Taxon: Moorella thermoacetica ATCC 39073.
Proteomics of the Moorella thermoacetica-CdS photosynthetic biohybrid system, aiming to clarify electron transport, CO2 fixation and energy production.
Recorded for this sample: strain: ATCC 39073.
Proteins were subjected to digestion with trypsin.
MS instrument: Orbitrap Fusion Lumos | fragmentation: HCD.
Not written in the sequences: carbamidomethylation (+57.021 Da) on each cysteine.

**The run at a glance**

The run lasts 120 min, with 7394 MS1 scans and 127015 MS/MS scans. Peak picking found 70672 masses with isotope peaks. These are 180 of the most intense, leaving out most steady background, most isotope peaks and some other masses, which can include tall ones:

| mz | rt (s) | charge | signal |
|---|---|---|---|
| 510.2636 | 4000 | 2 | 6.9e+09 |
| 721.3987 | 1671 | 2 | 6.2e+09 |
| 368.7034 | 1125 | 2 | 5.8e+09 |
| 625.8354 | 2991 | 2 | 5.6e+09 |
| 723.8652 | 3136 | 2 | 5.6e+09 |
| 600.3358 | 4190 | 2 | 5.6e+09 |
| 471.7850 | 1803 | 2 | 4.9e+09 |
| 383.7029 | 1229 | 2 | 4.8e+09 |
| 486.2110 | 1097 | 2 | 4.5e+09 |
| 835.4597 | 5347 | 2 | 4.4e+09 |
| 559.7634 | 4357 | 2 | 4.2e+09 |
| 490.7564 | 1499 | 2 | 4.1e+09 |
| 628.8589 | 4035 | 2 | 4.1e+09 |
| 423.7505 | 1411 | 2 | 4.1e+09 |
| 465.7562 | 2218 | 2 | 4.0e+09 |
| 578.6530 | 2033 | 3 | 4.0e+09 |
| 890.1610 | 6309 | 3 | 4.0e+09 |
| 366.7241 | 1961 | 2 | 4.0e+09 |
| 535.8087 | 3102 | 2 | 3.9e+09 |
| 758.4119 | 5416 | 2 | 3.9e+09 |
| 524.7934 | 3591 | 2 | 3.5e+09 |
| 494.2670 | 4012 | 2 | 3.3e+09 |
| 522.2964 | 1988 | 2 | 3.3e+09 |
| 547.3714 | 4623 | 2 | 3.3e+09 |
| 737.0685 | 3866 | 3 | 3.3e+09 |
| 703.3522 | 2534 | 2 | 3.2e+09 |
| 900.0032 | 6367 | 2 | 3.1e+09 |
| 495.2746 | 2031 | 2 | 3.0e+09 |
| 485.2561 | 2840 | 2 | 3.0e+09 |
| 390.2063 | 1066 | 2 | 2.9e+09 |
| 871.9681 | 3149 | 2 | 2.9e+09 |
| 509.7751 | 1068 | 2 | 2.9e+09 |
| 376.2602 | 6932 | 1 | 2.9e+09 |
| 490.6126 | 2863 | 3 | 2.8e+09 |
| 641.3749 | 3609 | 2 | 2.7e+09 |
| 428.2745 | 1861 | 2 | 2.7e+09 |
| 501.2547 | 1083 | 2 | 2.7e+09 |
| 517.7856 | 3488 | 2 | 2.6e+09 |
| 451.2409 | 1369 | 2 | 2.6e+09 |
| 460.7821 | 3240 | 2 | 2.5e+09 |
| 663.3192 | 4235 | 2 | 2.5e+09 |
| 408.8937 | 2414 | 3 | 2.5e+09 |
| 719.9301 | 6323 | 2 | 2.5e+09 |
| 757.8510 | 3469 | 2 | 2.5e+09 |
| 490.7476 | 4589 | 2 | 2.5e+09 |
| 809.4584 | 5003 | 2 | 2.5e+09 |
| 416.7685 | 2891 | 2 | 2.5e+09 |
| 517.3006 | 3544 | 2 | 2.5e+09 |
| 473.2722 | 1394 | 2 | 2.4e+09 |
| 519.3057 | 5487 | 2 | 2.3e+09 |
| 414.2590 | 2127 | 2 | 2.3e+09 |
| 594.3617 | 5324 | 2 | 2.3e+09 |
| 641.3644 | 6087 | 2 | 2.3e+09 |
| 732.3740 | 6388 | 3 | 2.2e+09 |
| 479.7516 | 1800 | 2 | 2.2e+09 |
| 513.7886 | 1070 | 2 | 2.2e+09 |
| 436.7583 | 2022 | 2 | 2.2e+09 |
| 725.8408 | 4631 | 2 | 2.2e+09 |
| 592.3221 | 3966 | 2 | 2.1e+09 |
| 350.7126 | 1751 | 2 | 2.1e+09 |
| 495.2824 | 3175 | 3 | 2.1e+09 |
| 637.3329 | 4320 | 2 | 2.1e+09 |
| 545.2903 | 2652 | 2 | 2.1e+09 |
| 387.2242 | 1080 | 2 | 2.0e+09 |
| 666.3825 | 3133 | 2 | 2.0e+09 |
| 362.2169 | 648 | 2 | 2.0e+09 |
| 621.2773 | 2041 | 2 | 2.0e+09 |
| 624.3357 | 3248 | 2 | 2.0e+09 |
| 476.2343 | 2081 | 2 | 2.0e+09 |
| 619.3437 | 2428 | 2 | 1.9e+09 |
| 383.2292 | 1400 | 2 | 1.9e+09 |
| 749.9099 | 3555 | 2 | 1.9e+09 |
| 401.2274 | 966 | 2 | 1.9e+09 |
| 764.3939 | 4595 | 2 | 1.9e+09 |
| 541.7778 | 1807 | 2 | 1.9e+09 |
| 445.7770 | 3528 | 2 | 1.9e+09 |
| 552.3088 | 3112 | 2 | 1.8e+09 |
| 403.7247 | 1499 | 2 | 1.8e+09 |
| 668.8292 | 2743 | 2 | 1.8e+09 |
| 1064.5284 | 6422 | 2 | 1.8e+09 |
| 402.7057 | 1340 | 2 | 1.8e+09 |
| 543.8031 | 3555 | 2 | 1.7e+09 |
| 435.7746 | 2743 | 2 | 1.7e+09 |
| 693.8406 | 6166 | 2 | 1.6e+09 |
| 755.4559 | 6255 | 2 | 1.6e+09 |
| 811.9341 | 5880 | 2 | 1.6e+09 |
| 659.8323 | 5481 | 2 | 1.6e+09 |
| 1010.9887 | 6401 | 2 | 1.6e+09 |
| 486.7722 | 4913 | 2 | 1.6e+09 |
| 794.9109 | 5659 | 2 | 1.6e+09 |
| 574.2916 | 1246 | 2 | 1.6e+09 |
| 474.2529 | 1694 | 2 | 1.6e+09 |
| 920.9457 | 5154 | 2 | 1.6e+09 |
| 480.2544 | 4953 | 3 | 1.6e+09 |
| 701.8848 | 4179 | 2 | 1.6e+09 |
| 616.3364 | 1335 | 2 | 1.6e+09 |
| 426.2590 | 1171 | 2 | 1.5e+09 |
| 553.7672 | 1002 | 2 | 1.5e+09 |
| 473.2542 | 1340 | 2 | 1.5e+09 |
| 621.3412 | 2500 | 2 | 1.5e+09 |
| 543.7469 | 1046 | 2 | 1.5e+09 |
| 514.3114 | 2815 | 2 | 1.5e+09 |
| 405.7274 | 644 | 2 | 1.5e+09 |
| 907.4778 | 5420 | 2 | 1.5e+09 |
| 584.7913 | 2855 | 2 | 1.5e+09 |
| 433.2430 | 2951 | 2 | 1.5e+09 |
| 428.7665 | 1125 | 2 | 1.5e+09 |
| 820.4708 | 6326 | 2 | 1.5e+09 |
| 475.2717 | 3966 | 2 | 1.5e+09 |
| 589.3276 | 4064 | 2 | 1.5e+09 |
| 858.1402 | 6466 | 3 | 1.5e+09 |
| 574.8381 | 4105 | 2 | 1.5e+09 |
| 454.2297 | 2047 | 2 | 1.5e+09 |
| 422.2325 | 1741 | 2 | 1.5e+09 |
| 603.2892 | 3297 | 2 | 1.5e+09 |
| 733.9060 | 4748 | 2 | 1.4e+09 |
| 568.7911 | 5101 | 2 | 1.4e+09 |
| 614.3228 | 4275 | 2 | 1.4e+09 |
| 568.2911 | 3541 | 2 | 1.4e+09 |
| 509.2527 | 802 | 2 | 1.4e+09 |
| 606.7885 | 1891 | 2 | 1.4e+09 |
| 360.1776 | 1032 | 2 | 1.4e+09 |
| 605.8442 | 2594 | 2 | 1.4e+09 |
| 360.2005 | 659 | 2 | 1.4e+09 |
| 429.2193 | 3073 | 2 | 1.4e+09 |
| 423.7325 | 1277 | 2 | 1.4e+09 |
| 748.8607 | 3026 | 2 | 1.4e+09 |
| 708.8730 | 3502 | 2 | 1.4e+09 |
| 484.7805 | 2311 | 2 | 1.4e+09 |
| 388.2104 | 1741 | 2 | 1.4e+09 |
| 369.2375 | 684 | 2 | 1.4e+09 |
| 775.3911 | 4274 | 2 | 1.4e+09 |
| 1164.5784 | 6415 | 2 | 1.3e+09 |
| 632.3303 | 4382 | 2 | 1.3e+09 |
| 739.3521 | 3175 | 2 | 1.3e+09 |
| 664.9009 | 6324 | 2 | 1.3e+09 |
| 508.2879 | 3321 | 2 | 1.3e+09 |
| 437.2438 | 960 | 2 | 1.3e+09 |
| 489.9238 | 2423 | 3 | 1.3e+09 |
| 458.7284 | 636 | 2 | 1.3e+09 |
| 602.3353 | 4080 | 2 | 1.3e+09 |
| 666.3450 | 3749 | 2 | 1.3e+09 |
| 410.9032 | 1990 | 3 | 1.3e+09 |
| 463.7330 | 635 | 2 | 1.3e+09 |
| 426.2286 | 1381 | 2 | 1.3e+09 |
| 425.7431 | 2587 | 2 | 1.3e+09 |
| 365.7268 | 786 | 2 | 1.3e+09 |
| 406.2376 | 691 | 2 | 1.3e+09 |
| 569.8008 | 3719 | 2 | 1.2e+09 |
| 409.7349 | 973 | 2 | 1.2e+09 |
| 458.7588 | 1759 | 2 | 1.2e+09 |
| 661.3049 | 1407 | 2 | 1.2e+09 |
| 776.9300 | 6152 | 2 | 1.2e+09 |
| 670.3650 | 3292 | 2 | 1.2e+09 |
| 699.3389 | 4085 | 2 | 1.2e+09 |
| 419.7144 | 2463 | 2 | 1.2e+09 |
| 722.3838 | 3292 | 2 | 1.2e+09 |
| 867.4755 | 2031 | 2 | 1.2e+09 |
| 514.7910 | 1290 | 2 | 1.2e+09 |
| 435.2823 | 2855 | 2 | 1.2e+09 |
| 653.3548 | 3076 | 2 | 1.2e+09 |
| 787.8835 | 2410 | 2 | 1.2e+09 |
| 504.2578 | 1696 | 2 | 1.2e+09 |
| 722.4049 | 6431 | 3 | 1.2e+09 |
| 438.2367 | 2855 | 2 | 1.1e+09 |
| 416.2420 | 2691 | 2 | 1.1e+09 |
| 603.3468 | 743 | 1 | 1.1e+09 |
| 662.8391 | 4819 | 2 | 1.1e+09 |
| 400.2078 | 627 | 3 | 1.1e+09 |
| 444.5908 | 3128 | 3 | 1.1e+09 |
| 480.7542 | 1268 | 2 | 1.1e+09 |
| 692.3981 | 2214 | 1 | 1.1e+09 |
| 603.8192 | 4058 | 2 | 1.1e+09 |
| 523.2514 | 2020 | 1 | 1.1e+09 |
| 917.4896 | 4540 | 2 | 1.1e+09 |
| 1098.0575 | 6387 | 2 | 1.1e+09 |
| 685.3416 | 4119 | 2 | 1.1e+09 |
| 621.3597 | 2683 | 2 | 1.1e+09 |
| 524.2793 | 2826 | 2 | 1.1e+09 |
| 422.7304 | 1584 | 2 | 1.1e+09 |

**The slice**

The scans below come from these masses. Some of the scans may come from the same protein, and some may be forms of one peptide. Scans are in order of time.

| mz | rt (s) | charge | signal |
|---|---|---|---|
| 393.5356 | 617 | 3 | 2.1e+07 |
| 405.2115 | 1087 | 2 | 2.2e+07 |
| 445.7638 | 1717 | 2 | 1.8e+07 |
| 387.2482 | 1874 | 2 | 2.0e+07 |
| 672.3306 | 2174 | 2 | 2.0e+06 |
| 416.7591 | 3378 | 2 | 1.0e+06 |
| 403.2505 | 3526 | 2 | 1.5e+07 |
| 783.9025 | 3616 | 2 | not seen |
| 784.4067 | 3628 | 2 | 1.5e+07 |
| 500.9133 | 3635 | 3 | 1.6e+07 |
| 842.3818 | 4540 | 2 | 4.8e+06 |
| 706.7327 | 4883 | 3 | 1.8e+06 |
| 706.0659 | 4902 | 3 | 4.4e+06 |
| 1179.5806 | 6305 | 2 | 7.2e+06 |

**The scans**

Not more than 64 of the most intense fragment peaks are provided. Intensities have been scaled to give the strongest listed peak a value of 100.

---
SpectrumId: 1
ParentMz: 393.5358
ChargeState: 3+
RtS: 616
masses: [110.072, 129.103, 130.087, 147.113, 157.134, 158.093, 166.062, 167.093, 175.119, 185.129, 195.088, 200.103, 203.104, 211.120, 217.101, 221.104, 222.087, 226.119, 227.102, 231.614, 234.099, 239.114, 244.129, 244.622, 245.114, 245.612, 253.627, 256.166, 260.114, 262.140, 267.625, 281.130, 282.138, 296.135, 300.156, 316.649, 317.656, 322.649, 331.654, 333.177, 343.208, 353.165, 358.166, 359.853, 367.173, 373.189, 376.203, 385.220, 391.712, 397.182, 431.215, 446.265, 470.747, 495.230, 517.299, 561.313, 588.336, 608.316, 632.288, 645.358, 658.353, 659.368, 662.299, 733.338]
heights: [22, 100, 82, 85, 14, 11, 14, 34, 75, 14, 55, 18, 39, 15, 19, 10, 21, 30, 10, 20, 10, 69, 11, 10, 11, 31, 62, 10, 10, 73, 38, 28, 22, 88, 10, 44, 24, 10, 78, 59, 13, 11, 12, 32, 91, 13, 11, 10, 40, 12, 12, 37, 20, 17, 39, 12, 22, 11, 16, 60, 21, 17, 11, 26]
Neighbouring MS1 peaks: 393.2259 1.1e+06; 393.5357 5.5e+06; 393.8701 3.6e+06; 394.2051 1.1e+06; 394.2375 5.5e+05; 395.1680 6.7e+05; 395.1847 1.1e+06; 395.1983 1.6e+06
Identified fragments: y1 +K 147.113, y2 +D 262.140, y3 +A 333.177, y3^2 167.093, y4 +L 446.265, y5 +A 517.299, y6 +A 588.336, y7 +G 645.358, y8^2 +H 391.712, y10^2 +GT 470.747, y11^3 +H 359.853, b2 +TH 239.114, b3 +G 296.135, b4 +T 397.182, b5^2 +H 267.625, b7 +GA 662.299, b7^2 331.654, b8 +A 733.338, b8^2 367.173, y1-H2O 129.103, y1-NH3 130.087, y2-H2O 244.129, y2-NH3 245.114, b2-H2O 221.104, b7-H2O^2 322.649, b8-H2O^2 358.166, a2 211.120, internal AL-CO 157.134, internal AL 185.129, internal HG 195.088, internal GAA 200.103, internal AAL 256.166, internal LAD 300.156, H immonium 110.072
Best hit: THGTHGAALADK - 0.99
Source protein: Sulfur carrier protein FdhD (fdhD, Q2RGH5)

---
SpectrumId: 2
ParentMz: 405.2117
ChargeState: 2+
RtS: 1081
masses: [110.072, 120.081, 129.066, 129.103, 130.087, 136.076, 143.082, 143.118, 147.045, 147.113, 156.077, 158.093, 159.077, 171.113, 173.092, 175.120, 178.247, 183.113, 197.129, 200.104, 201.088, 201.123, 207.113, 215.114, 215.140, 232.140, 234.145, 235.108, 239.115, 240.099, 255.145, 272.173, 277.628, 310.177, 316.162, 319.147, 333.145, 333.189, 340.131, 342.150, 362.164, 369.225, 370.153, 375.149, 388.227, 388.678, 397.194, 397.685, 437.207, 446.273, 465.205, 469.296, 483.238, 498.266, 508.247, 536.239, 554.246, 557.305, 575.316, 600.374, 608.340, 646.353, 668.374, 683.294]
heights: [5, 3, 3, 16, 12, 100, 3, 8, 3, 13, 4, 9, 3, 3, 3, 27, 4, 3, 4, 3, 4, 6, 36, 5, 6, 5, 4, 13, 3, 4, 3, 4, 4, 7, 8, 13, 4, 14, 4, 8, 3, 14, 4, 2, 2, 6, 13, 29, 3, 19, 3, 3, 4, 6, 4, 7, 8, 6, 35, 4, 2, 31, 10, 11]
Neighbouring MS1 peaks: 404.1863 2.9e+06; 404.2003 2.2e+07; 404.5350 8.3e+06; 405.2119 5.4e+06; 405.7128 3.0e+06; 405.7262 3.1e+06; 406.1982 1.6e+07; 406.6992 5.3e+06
Identified fragments: y1 +R 175.120, y2 +G 232.140, y3 +T 333.189, y4 +I 446.273, y5 +E 575.316, y6 +A 646.353, b2 +YA 235.108, y1-NH3 158.093, y2-NH3 215.114, y3-NH3 316.162, y5-H2O 557.305, a2 207.113, internal TG 159.077, internal AE-CO 173.092, internal IT-H2O 197.129, internal AE 201.088, internal IT 215.140, Y immonium 136.076
Best hit: YAEITGR - 0.99
Source protein: Probable dual-specificity RNA methyltransferase RlmN (rlmN, Q2RK16)

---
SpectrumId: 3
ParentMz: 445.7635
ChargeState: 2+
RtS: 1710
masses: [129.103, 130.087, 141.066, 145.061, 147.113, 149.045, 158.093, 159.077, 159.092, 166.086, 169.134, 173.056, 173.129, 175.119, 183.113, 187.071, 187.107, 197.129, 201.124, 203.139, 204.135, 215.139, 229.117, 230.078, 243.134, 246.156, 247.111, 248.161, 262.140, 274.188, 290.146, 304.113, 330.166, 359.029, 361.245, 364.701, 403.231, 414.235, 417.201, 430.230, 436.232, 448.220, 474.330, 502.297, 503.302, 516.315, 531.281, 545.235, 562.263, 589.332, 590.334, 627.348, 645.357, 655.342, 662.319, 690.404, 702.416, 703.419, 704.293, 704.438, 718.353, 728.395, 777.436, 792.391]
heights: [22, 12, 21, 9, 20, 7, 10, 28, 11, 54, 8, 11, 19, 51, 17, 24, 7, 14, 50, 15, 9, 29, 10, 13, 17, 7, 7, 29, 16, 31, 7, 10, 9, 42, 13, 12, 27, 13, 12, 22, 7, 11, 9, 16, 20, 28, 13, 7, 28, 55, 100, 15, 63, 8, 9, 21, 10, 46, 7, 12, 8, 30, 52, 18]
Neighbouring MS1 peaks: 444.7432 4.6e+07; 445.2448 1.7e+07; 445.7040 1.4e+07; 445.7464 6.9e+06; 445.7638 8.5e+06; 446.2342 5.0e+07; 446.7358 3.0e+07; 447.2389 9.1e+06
Identified fragments: y1 +K 147.113, y2 +T 248.161, y3 +L 361.245, y4 +I 474.330, y6 +SE 690.404, y7 +S 777.436, b2 +IS 201.124, b4 +SE 417.201, y1-H2O 129.103, y1-NH3 130.087, b2-H2O 183.113, a2 173.129
Best hit: ISSEILTK - 0.99
Source protein: Sulfur carrier protein FdhD (fdhD, Q2RGH5)
Probable second peptide in the scan: GEISVEVR (2+), giving y1 175.119, b2 187.071, y2 274.188, y3 403.231, y4 502.297, y5 589.332, y6 702.416

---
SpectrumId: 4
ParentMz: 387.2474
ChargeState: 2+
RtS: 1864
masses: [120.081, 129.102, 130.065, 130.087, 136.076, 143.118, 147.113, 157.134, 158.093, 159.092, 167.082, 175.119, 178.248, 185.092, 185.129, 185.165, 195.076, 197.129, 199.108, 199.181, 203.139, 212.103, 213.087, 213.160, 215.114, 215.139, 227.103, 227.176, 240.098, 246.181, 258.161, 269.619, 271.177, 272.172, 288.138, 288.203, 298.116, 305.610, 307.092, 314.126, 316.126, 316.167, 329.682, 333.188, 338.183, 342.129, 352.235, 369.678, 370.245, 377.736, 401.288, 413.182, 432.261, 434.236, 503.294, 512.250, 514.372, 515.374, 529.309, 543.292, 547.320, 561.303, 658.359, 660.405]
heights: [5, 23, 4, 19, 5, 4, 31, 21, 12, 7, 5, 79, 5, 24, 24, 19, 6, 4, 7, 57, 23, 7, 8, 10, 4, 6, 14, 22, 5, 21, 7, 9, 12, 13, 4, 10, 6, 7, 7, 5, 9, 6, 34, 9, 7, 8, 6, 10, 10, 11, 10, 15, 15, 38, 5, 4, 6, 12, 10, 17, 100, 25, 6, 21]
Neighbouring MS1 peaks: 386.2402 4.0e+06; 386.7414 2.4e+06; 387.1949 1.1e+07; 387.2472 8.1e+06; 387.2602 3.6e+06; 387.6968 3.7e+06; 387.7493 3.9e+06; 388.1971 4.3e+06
Identified fragments: y1 +R 175.119, y3 +TG 333.188, y4 +T 434.236, y5 +L 547.320, y6 +L 660.405, b2 +LL 227.176, y1-NH3 158.093, y2-NH3 215.114, y5-H2O 529.309, a2 199.181
Best hit: LLLTTGR - 0.90
Source protein: Sulfur carrier protein FdhD (fdhD, Q2RGH5)

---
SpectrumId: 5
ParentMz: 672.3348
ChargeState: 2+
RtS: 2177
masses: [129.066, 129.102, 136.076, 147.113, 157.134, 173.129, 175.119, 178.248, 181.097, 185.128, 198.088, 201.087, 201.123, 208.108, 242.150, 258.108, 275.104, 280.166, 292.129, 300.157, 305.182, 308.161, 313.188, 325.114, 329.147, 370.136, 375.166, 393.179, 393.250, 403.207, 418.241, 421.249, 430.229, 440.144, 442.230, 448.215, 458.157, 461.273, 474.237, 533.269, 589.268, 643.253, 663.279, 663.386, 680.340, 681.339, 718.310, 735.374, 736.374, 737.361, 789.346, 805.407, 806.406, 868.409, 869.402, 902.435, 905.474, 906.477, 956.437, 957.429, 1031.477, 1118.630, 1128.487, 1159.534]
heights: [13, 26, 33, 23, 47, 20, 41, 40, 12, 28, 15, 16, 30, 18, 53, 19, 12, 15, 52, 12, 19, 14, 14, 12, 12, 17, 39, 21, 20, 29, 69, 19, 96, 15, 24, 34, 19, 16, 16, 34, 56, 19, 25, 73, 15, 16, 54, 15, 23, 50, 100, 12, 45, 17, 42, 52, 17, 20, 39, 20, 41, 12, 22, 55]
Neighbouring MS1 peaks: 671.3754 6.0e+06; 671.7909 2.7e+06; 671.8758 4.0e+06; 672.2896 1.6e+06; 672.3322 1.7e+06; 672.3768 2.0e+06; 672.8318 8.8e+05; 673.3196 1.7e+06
Identified fragments: y1 +R 175.119, y4 +GGN 403.207, y6 +GE 589.268, y7 +E 718.310, y8 +A 789.346, y9 +L 902.435, y10 +E 1031.477, y12 +GA 1159.534, b2 +AL 185.128, b3 +G 242.150, b4 +A 313.188, b5 +E 442.230, a2 157.134, internal GAE 258.108
Best hit: ALGAELAEGEGGNR - 0.99
Source protein: Probable dual-specificity RNA methyltransferase RlmN (rlmN, Q2RK16)

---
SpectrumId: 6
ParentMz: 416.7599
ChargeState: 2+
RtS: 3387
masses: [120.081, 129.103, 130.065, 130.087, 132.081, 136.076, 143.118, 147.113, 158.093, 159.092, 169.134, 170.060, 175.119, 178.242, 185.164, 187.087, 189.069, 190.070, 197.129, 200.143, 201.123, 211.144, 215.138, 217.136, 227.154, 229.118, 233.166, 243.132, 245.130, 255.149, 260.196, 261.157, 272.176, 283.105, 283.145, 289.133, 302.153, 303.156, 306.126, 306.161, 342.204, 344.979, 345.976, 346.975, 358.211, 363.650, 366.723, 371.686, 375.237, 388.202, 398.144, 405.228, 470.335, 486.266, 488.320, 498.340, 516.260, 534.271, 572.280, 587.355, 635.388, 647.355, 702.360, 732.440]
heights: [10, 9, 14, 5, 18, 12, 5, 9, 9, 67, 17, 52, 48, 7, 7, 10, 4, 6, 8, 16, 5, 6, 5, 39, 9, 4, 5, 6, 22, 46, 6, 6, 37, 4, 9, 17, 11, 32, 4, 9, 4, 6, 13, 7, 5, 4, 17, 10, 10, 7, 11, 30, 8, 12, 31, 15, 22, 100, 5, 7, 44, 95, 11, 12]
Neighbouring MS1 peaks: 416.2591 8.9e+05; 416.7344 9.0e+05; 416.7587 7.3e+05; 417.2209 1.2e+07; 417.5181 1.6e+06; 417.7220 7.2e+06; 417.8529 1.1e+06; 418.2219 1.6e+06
Identified fragments: y1 +R 175.119, y3 +IS 375.237, y4 +L 488.320, y5 +F 635.388, y6 +P 732.440, y6^2 366.723, b2 +VP 197.129, y1-NH3 158.093, y3-NH3 358.211, a2 169.134, F immonium 120.081
Best hit: VPFLISR picked at isotope +1 - 0.98
Source protein: Sulfur carrier protein FdhD (fdhD, Q2RGH5)

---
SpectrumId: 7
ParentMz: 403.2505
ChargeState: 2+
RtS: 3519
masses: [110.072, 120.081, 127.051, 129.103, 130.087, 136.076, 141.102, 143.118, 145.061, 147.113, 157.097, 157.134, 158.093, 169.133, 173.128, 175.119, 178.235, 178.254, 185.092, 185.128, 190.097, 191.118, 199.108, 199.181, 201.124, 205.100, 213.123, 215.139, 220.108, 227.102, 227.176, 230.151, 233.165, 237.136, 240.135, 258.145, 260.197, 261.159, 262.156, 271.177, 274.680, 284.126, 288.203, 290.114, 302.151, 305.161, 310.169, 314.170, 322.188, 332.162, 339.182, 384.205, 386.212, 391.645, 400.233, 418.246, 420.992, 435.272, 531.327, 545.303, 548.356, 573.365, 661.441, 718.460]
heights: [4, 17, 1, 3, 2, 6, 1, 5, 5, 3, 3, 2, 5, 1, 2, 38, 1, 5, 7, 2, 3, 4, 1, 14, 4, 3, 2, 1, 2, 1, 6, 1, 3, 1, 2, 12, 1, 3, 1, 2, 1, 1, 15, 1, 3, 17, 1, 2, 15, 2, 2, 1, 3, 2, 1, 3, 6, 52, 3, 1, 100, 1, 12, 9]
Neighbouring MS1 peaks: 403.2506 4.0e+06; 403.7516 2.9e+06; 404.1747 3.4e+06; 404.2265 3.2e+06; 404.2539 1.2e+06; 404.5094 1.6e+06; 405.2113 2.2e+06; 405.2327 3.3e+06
Identified fragments: y1 +R 175.119, y2 +F 322.188, y3 +I 435.272, y4 +I 548.356, y4^2 274.680, y5 +I 661.441, y6 +G 718.460, b2 +SG 145.061, b3 +I 258.145, y1-NH3 158.093, y2-NH3 305.161, y3-NH3 418.246, y4-NH3 531.327, b2-H2O 127.051, b3-H2O 240.135, a3 230.151, internal II-CO 199.181, internal II 227.176, internal IF-CO 233.165, internal IF 261.159, F immonium 120.081
Best hit: SGIIIFR - 0.99
Source protein: Sulfur carrier protein FdhD (fdhD, Q2RGH5)

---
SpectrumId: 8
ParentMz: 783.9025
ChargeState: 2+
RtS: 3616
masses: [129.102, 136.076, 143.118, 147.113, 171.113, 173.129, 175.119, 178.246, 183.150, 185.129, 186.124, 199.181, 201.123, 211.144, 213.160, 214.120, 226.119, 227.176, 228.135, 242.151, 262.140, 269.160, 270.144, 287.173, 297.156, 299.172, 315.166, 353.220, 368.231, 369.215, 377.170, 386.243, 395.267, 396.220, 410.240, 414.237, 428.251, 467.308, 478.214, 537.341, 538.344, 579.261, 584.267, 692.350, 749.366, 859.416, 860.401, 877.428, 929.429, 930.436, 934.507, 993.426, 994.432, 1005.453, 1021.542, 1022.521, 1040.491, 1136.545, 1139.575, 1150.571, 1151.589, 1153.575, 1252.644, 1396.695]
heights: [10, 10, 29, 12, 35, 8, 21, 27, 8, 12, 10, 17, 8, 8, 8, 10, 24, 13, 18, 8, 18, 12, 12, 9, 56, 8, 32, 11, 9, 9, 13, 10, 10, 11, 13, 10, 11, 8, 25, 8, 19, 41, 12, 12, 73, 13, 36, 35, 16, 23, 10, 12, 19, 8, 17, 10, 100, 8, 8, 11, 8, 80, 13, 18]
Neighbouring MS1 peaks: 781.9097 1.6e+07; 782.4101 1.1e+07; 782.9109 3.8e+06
Identified fragments: y1 +K 147.113, y2 +D 262.140, y3 +D 377.170, y4 +T 478.214, y5 +T 579.261, y6 +L 692.350, y7 +G 749.366, y8 +Q 877.428, y9 +Y 1040.491, y10 +L 1153.575, y11 +V 1252.644, y13 +GS 1396.695, b2 +VA 171.113, b3 +G 228.135, b4 +S 315.166, b5 +V 414.237, y1-H2O 129.102, y8-H2O 859.416, y8-NH3 860.401, y10-NH3 1136.545, b4-H2O 297.156, b5-H2O 396.220, a2 143.118, a4 287.173, a5 386.243, internal VL 213.160, internal QGL 299.172, Y immonium 136.076
Best hit: VAGSVLYQGLTTDDK - 0.99
Source protein: Sulfur carrier protein FdhD (fdhD, Q2RGH5)

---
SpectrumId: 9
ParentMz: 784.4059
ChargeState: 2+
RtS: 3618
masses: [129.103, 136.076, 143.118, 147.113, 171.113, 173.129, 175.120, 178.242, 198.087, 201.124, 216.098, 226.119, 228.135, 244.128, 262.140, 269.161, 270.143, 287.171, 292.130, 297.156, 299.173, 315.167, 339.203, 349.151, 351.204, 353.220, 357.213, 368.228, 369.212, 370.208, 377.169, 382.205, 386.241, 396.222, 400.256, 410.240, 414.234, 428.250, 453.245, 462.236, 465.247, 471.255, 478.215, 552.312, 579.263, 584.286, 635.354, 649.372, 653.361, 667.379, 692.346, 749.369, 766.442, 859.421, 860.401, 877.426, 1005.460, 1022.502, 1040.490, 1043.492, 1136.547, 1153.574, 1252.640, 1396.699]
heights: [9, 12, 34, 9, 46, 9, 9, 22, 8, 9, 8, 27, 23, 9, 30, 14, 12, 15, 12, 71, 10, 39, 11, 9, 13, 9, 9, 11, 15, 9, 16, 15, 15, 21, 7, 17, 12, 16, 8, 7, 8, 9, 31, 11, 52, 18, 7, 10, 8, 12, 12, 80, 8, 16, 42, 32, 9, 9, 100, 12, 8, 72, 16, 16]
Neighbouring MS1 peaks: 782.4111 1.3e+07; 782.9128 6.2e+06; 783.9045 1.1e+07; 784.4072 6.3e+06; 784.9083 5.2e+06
Identified fragments: y1 +K 147.113, y2 +D 262.140, y3 +D 377.169, y4 +T 478.215, y5 +T 579.263, y6 +L 692.346, y7 +G 749.369, y8 +Q 877.426, y9 +Y 1040.490, y10 +L 1153.574, y11 +V 1252.640, y13 +GS 1396.699, b2 +VA 171.113, b3 +G 228.135, b4 +S 315.167, b5 +V 414.234, y1-H2O 129.103, y2-H2O 244.128, y8-H2O 859.421, y8-NH3 860.401, y10-NH3 1136.547, b4-H2O 297.156, b5-H2O 396.222, a2 143.118, a4 287.171, a5 386.241, internal AGS-H2O 198.087, internal AGS 216.098, internal YQ 292.130, internal QGL 299.173, internal YQG 349.151, internal GSVL 357.213, internal LYQG 462.236, Y immonium 136.076
Best hit: VAGSVLYQGLTTDDK picked at isotope +1 - 0.99
Source protein: Sulfur carrier protein FdhD (fdhD, Q2RGH5)

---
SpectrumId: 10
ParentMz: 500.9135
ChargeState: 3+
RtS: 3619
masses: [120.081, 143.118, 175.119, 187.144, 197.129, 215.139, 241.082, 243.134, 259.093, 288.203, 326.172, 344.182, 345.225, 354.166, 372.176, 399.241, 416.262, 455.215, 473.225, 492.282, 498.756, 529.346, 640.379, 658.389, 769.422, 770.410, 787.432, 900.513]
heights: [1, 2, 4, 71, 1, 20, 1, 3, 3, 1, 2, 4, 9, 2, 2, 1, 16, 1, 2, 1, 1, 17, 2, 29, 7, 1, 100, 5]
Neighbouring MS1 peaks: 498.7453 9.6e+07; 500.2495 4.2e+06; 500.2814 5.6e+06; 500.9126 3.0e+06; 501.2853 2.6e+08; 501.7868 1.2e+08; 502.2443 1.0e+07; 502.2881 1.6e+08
Identified fragments: y1 +R 175.119, y9^2 498.756, F immonium 120.081
Best hit: IFEDPSGWGISHR - 0.60
Source protein: Probable dual-specificity RNA methyltransferase RlmN (rlmN, Q2RK16), if the peptide is right
Probable second peptide in the scan: TLEELAGIR (2+), giving b2 215.139, y2 288.203, b3 344.182, y3 345.225, y4 416.262, b4 473.225, y5 529.346, y6 658.389, y7 787.432, y8 900.513

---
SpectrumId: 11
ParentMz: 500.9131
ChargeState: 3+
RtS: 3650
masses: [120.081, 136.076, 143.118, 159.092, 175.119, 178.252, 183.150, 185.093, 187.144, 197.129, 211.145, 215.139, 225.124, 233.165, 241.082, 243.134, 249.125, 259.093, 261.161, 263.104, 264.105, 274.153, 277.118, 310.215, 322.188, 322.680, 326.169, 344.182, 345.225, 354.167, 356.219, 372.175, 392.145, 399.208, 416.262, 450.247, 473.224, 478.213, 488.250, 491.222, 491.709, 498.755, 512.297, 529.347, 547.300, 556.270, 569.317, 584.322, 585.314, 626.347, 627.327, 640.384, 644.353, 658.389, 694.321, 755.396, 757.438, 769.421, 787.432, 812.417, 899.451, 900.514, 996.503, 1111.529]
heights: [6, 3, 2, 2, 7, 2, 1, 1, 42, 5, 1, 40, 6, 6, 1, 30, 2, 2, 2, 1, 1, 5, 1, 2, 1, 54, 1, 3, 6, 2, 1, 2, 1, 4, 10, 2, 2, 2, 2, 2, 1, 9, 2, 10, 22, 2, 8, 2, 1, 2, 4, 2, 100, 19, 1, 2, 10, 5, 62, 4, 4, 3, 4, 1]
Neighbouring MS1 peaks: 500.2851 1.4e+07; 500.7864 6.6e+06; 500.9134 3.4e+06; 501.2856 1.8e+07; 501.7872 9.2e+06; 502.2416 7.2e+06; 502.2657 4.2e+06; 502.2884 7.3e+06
Identified fragments: y1 +R 175.119, y3 +SH 399.208, y4 +I 512.297, y5 +G 569.317, y6 +W 755.396, y7 +G 812.417, y8 +S 899.451, y9 +P 996.503, y9^2 498.755, y10 +D 1111.529, y10^2 556.270, y12^2 +FE 694.321, b2 +IF 261.161, a2 233.165, F immonium 120.081, W immonium 159.092
Best hit: IFEDPSGWGISHR - 0.90
Source protein: Probable dual-specificity RNA methyltransferase RlmN (rlmN, Q2RK16)
Probable second peptide in the scan: TLEELAGIR (2+), giving b2 215.139, b3 344.182, y3 345.225, y4 416.262, b4 473.224, y5 529.347, y6 658.389, y7 787.432, y8 900.514

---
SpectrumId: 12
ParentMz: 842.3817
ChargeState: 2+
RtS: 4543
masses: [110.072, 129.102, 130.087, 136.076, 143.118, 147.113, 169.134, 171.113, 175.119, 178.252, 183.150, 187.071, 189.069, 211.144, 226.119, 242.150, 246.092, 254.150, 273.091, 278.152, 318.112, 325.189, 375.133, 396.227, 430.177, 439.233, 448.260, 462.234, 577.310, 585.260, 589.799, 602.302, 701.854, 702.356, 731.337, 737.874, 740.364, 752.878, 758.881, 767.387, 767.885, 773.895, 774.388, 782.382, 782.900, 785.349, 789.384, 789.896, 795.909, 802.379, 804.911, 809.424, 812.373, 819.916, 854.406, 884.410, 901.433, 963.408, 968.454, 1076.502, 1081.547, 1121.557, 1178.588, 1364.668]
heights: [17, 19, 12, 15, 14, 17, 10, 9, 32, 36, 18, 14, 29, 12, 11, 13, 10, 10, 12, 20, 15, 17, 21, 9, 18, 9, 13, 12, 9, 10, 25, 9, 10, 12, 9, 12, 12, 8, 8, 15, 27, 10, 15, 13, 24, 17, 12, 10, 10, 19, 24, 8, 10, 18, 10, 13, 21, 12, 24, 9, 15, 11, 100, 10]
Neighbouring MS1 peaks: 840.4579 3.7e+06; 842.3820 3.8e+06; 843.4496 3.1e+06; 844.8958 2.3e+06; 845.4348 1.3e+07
Identified fragments: y1 +K 147.113, y2 +M 278.152, y4 +AV 448.260, y5 +E 577.310, y6 +Y 740.364, y7 +N 854.406, y8 +N 968.454, y9 +L 1081.547, y10 +P 1178.588, y10^2 589.799, y12 +GE 1364.668, b2 +MG 189.069, y1-H2O 129.102, y1-NH3 130.087, internal GMG 246.092, internal MGE 318.112, internal PLN 325.189, internal GMGE 375.133, internal PLNN 439.233, internal PLNNYE 731.337, Y immonium 136.076
Best hit: MGMGEPLNNYEAVMK - 0.99
Source protein: Probable dual-specificity RNA methyltransferase RlmN (rlmN, Q2RK16)

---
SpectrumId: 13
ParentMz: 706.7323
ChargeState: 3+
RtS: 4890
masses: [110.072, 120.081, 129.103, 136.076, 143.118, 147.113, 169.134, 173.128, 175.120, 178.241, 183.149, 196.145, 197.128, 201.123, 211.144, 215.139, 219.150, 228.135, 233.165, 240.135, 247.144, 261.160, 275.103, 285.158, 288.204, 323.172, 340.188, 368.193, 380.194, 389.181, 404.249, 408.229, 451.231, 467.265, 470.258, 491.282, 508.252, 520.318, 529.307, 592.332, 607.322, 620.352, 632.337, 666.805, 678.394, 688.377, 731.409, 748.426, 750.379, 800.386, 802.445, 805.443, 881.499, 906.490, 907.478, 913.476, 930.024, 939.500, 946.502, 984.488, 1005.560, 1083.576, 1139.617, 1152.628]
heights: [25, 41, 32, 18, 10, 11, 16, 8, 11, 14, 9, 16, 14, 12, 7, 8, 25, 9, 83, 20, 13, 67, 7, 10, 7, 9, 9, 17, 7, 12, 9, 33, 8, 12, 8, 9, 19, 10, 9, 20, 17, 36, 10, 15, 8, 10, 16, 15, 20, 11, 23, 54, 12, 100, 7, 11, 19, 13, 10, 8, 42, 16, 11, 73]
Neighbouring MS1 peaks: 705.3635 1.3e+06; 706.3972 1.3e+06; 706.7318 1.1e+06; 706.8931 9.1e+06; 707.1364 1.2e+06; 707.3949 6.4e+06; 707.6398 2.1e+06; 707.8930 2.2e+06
Identified fragments: y1 +R 175.120, y2 +L 288.204, y5 +TNE 632.337, y6 +V 731.409, y7 +A 802.445, y8 +H 939.500, y8^2 470.258, y10 +SL 1139.617, y16^2 881.499, y17^2 +P 930.024, y17^3 620.352, b2-H2O 240.135, b17-NH3^2 906.490, internal PLE 340.188, H immonium 110.072
Best hit: EKPPLELAVSLHAVTNELR picked at isotope +2 - 0.99
Source protein: Probable dual-specificity RNA methyltransferase RlmN (rlmN, Q2RK16)

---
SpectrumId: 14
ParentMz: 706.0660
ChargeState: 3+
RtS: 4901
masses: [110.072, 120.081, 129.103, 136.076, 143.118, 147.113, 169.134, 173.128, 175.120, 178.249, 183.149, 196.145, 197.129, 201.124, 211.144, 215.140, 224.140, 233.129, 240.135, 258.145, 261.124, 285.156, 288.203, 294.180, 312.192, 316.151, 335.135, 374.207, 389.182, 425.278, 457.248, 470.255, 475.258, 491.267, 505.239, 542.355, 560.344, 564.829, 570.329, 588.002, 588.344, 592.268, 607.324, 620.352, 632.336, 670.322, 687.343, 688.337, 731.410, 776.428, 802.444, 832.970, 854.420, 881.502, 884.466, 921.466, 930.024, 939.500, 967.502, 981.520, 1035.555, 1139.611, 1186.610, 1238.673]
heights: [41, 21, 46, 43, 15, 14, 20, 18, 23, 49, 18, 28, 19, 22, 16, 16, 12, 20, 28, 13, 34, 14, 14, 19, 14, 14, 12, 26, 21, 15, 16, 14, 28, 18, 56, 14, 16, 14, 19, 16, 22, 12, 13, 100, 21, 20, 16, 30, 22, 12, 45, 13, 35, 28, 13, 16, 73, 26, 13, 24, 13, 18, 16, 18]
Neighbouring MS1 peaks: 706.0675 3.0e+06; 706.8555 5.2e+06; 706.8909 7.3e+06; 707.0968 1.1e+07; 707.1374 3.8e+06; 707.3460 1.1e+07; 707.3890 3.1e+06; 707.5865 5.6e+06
Identified fragments: y1 +R 175.120, y2 +L 288.203, y5 +TNE 632.336, y6 +V 731.410, y7 +A 802.444, y8 +H 939.500, y8^2 470.255, y10 +SL 1139.611, y11 +V 1238.673, y14^2 +ELA 776.428, y15^2 +L 832.970, y16^2 +P 881.502, y16^3 588.002, y17^2 +P 930.024, y17^3 620.352, b2 +EK 258.145, y9-NH3 1035.555, b2-H2O 240.135, H immonium 110.072
Best hit: EKPPLELAVSLHAVTNELR - 0.99
Source protein: Probable dual-specificity RNA methyltransferase RlmN (rlmN, Q2RK16)

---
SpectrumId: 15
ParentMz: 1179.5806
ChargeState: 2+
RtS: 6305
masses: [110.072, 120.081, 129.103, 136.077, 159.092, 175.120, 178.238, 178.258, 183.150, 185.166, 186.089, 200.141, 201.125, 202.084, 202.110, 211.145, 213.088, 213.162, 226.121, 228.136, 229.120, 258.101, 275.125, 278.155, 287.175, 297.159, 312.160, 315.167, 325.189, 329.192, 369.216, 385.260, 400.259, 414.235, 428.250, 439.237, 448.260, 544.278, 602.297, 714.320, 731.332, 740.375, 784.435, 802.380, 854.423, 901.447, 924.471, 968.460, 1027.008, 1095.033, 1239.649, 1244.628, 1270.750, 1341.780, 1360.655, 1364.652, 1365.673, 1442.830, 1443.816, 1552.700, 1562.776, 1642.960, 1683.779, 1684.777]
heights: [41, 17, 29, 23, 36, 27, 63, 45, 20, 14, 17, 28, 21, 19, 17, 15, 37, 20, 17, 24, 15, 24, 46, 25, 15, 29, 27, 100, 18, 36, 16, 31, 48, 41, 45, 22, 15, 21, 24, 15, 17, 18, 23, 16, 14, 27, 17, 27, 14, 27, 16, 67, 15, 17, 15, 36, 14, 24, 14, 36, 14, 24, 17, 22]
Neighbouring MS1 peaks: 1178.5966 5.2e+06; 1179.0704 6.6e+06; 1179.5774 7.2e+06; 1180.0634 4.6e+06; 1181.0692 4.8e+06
Identified fragments: y2 +MK 278.155, y4 +AV 448.260, y6 +YE 740.375, y7 +N 854.423, y8 +N 968.460, y12 1364.652, y14 +GM 1552.700, y15 +M 1683.779, b2 +IS 201.125, b3 +N 315.167, b4 +I 428.250, y1-H2O 129.103, b3-H2O 297.159, a3 287.175, a4 400.259, internal PLN 325.189, internal SNIV 414.235, internal PLNNY 602.297, F immonium 120.081, Y immonium 136.077, y15+i 1684.777
Best hit: ISNIVFMGMGEPLNNYEAVMK picked at isotope +1 - 0.90
Source protein: Probable dual-specificity RNA methyltransferase RlmN (rlmN, Q2RK16)

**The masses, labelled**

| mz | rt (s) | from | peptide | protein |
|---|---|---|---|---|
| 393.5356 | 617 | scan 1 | THGTHGAALADK | fdhD |
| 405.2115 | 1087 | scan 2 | YAEITGR | rlmN |
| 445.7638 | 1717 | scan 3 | ISSEILTK | fdhD |
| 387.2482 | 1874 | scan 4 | LLLTTGR | fdhD |
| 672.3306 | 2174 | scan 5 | ALGAELAEGEGGNR | rlmN |
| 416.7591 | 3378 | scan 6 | VPFLISR picked at isotope +1 | fdhD |
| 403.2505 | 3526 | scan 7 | SGIIIFR | fdhD |
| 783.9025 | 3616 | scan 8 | VAGSVLYQGLTTDDK | fdhD |
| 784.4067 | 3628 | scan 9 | VAGSVLYQGLTTDDK picked at isotope +1 | fdhD |
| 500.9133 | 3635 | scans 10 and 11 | IFEDPSGWGISHR | rlmN |
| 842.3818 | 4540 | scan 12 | MGMGEPLNNYEAVMK | rlmN |
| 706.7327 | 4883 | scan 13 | EKPPLELAVSLHAVTNELR picked at isotope +2 | rlmN |
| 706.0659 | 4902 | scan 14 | EKPPLELAVSLHAVTNELR | rlmN |
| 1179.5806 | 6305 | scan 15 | ISNIVFMGMGEPLNNYEAVMK picked at isotope +1 | rlmN |

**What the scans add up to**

- Scans 1, 3, 4, 6, 7, 8 and 9: 6 peptides of Sulfur carrier protein FdhD (fdhD, Q2RGH5). These scans cover residues 152-170, 182-211 and 217-223 of its 260 residues.
- Scans 2, 5, 11, 12, 13, 14 and 15: 6 peptides of Probable dual-specificity RNA methyltransferase RlmN (rlmN, Q2RK16). These scans cover residues 146-180, 184-196, 215-233 and 255-261 of its 354 residues. Scan 10 may belong here too.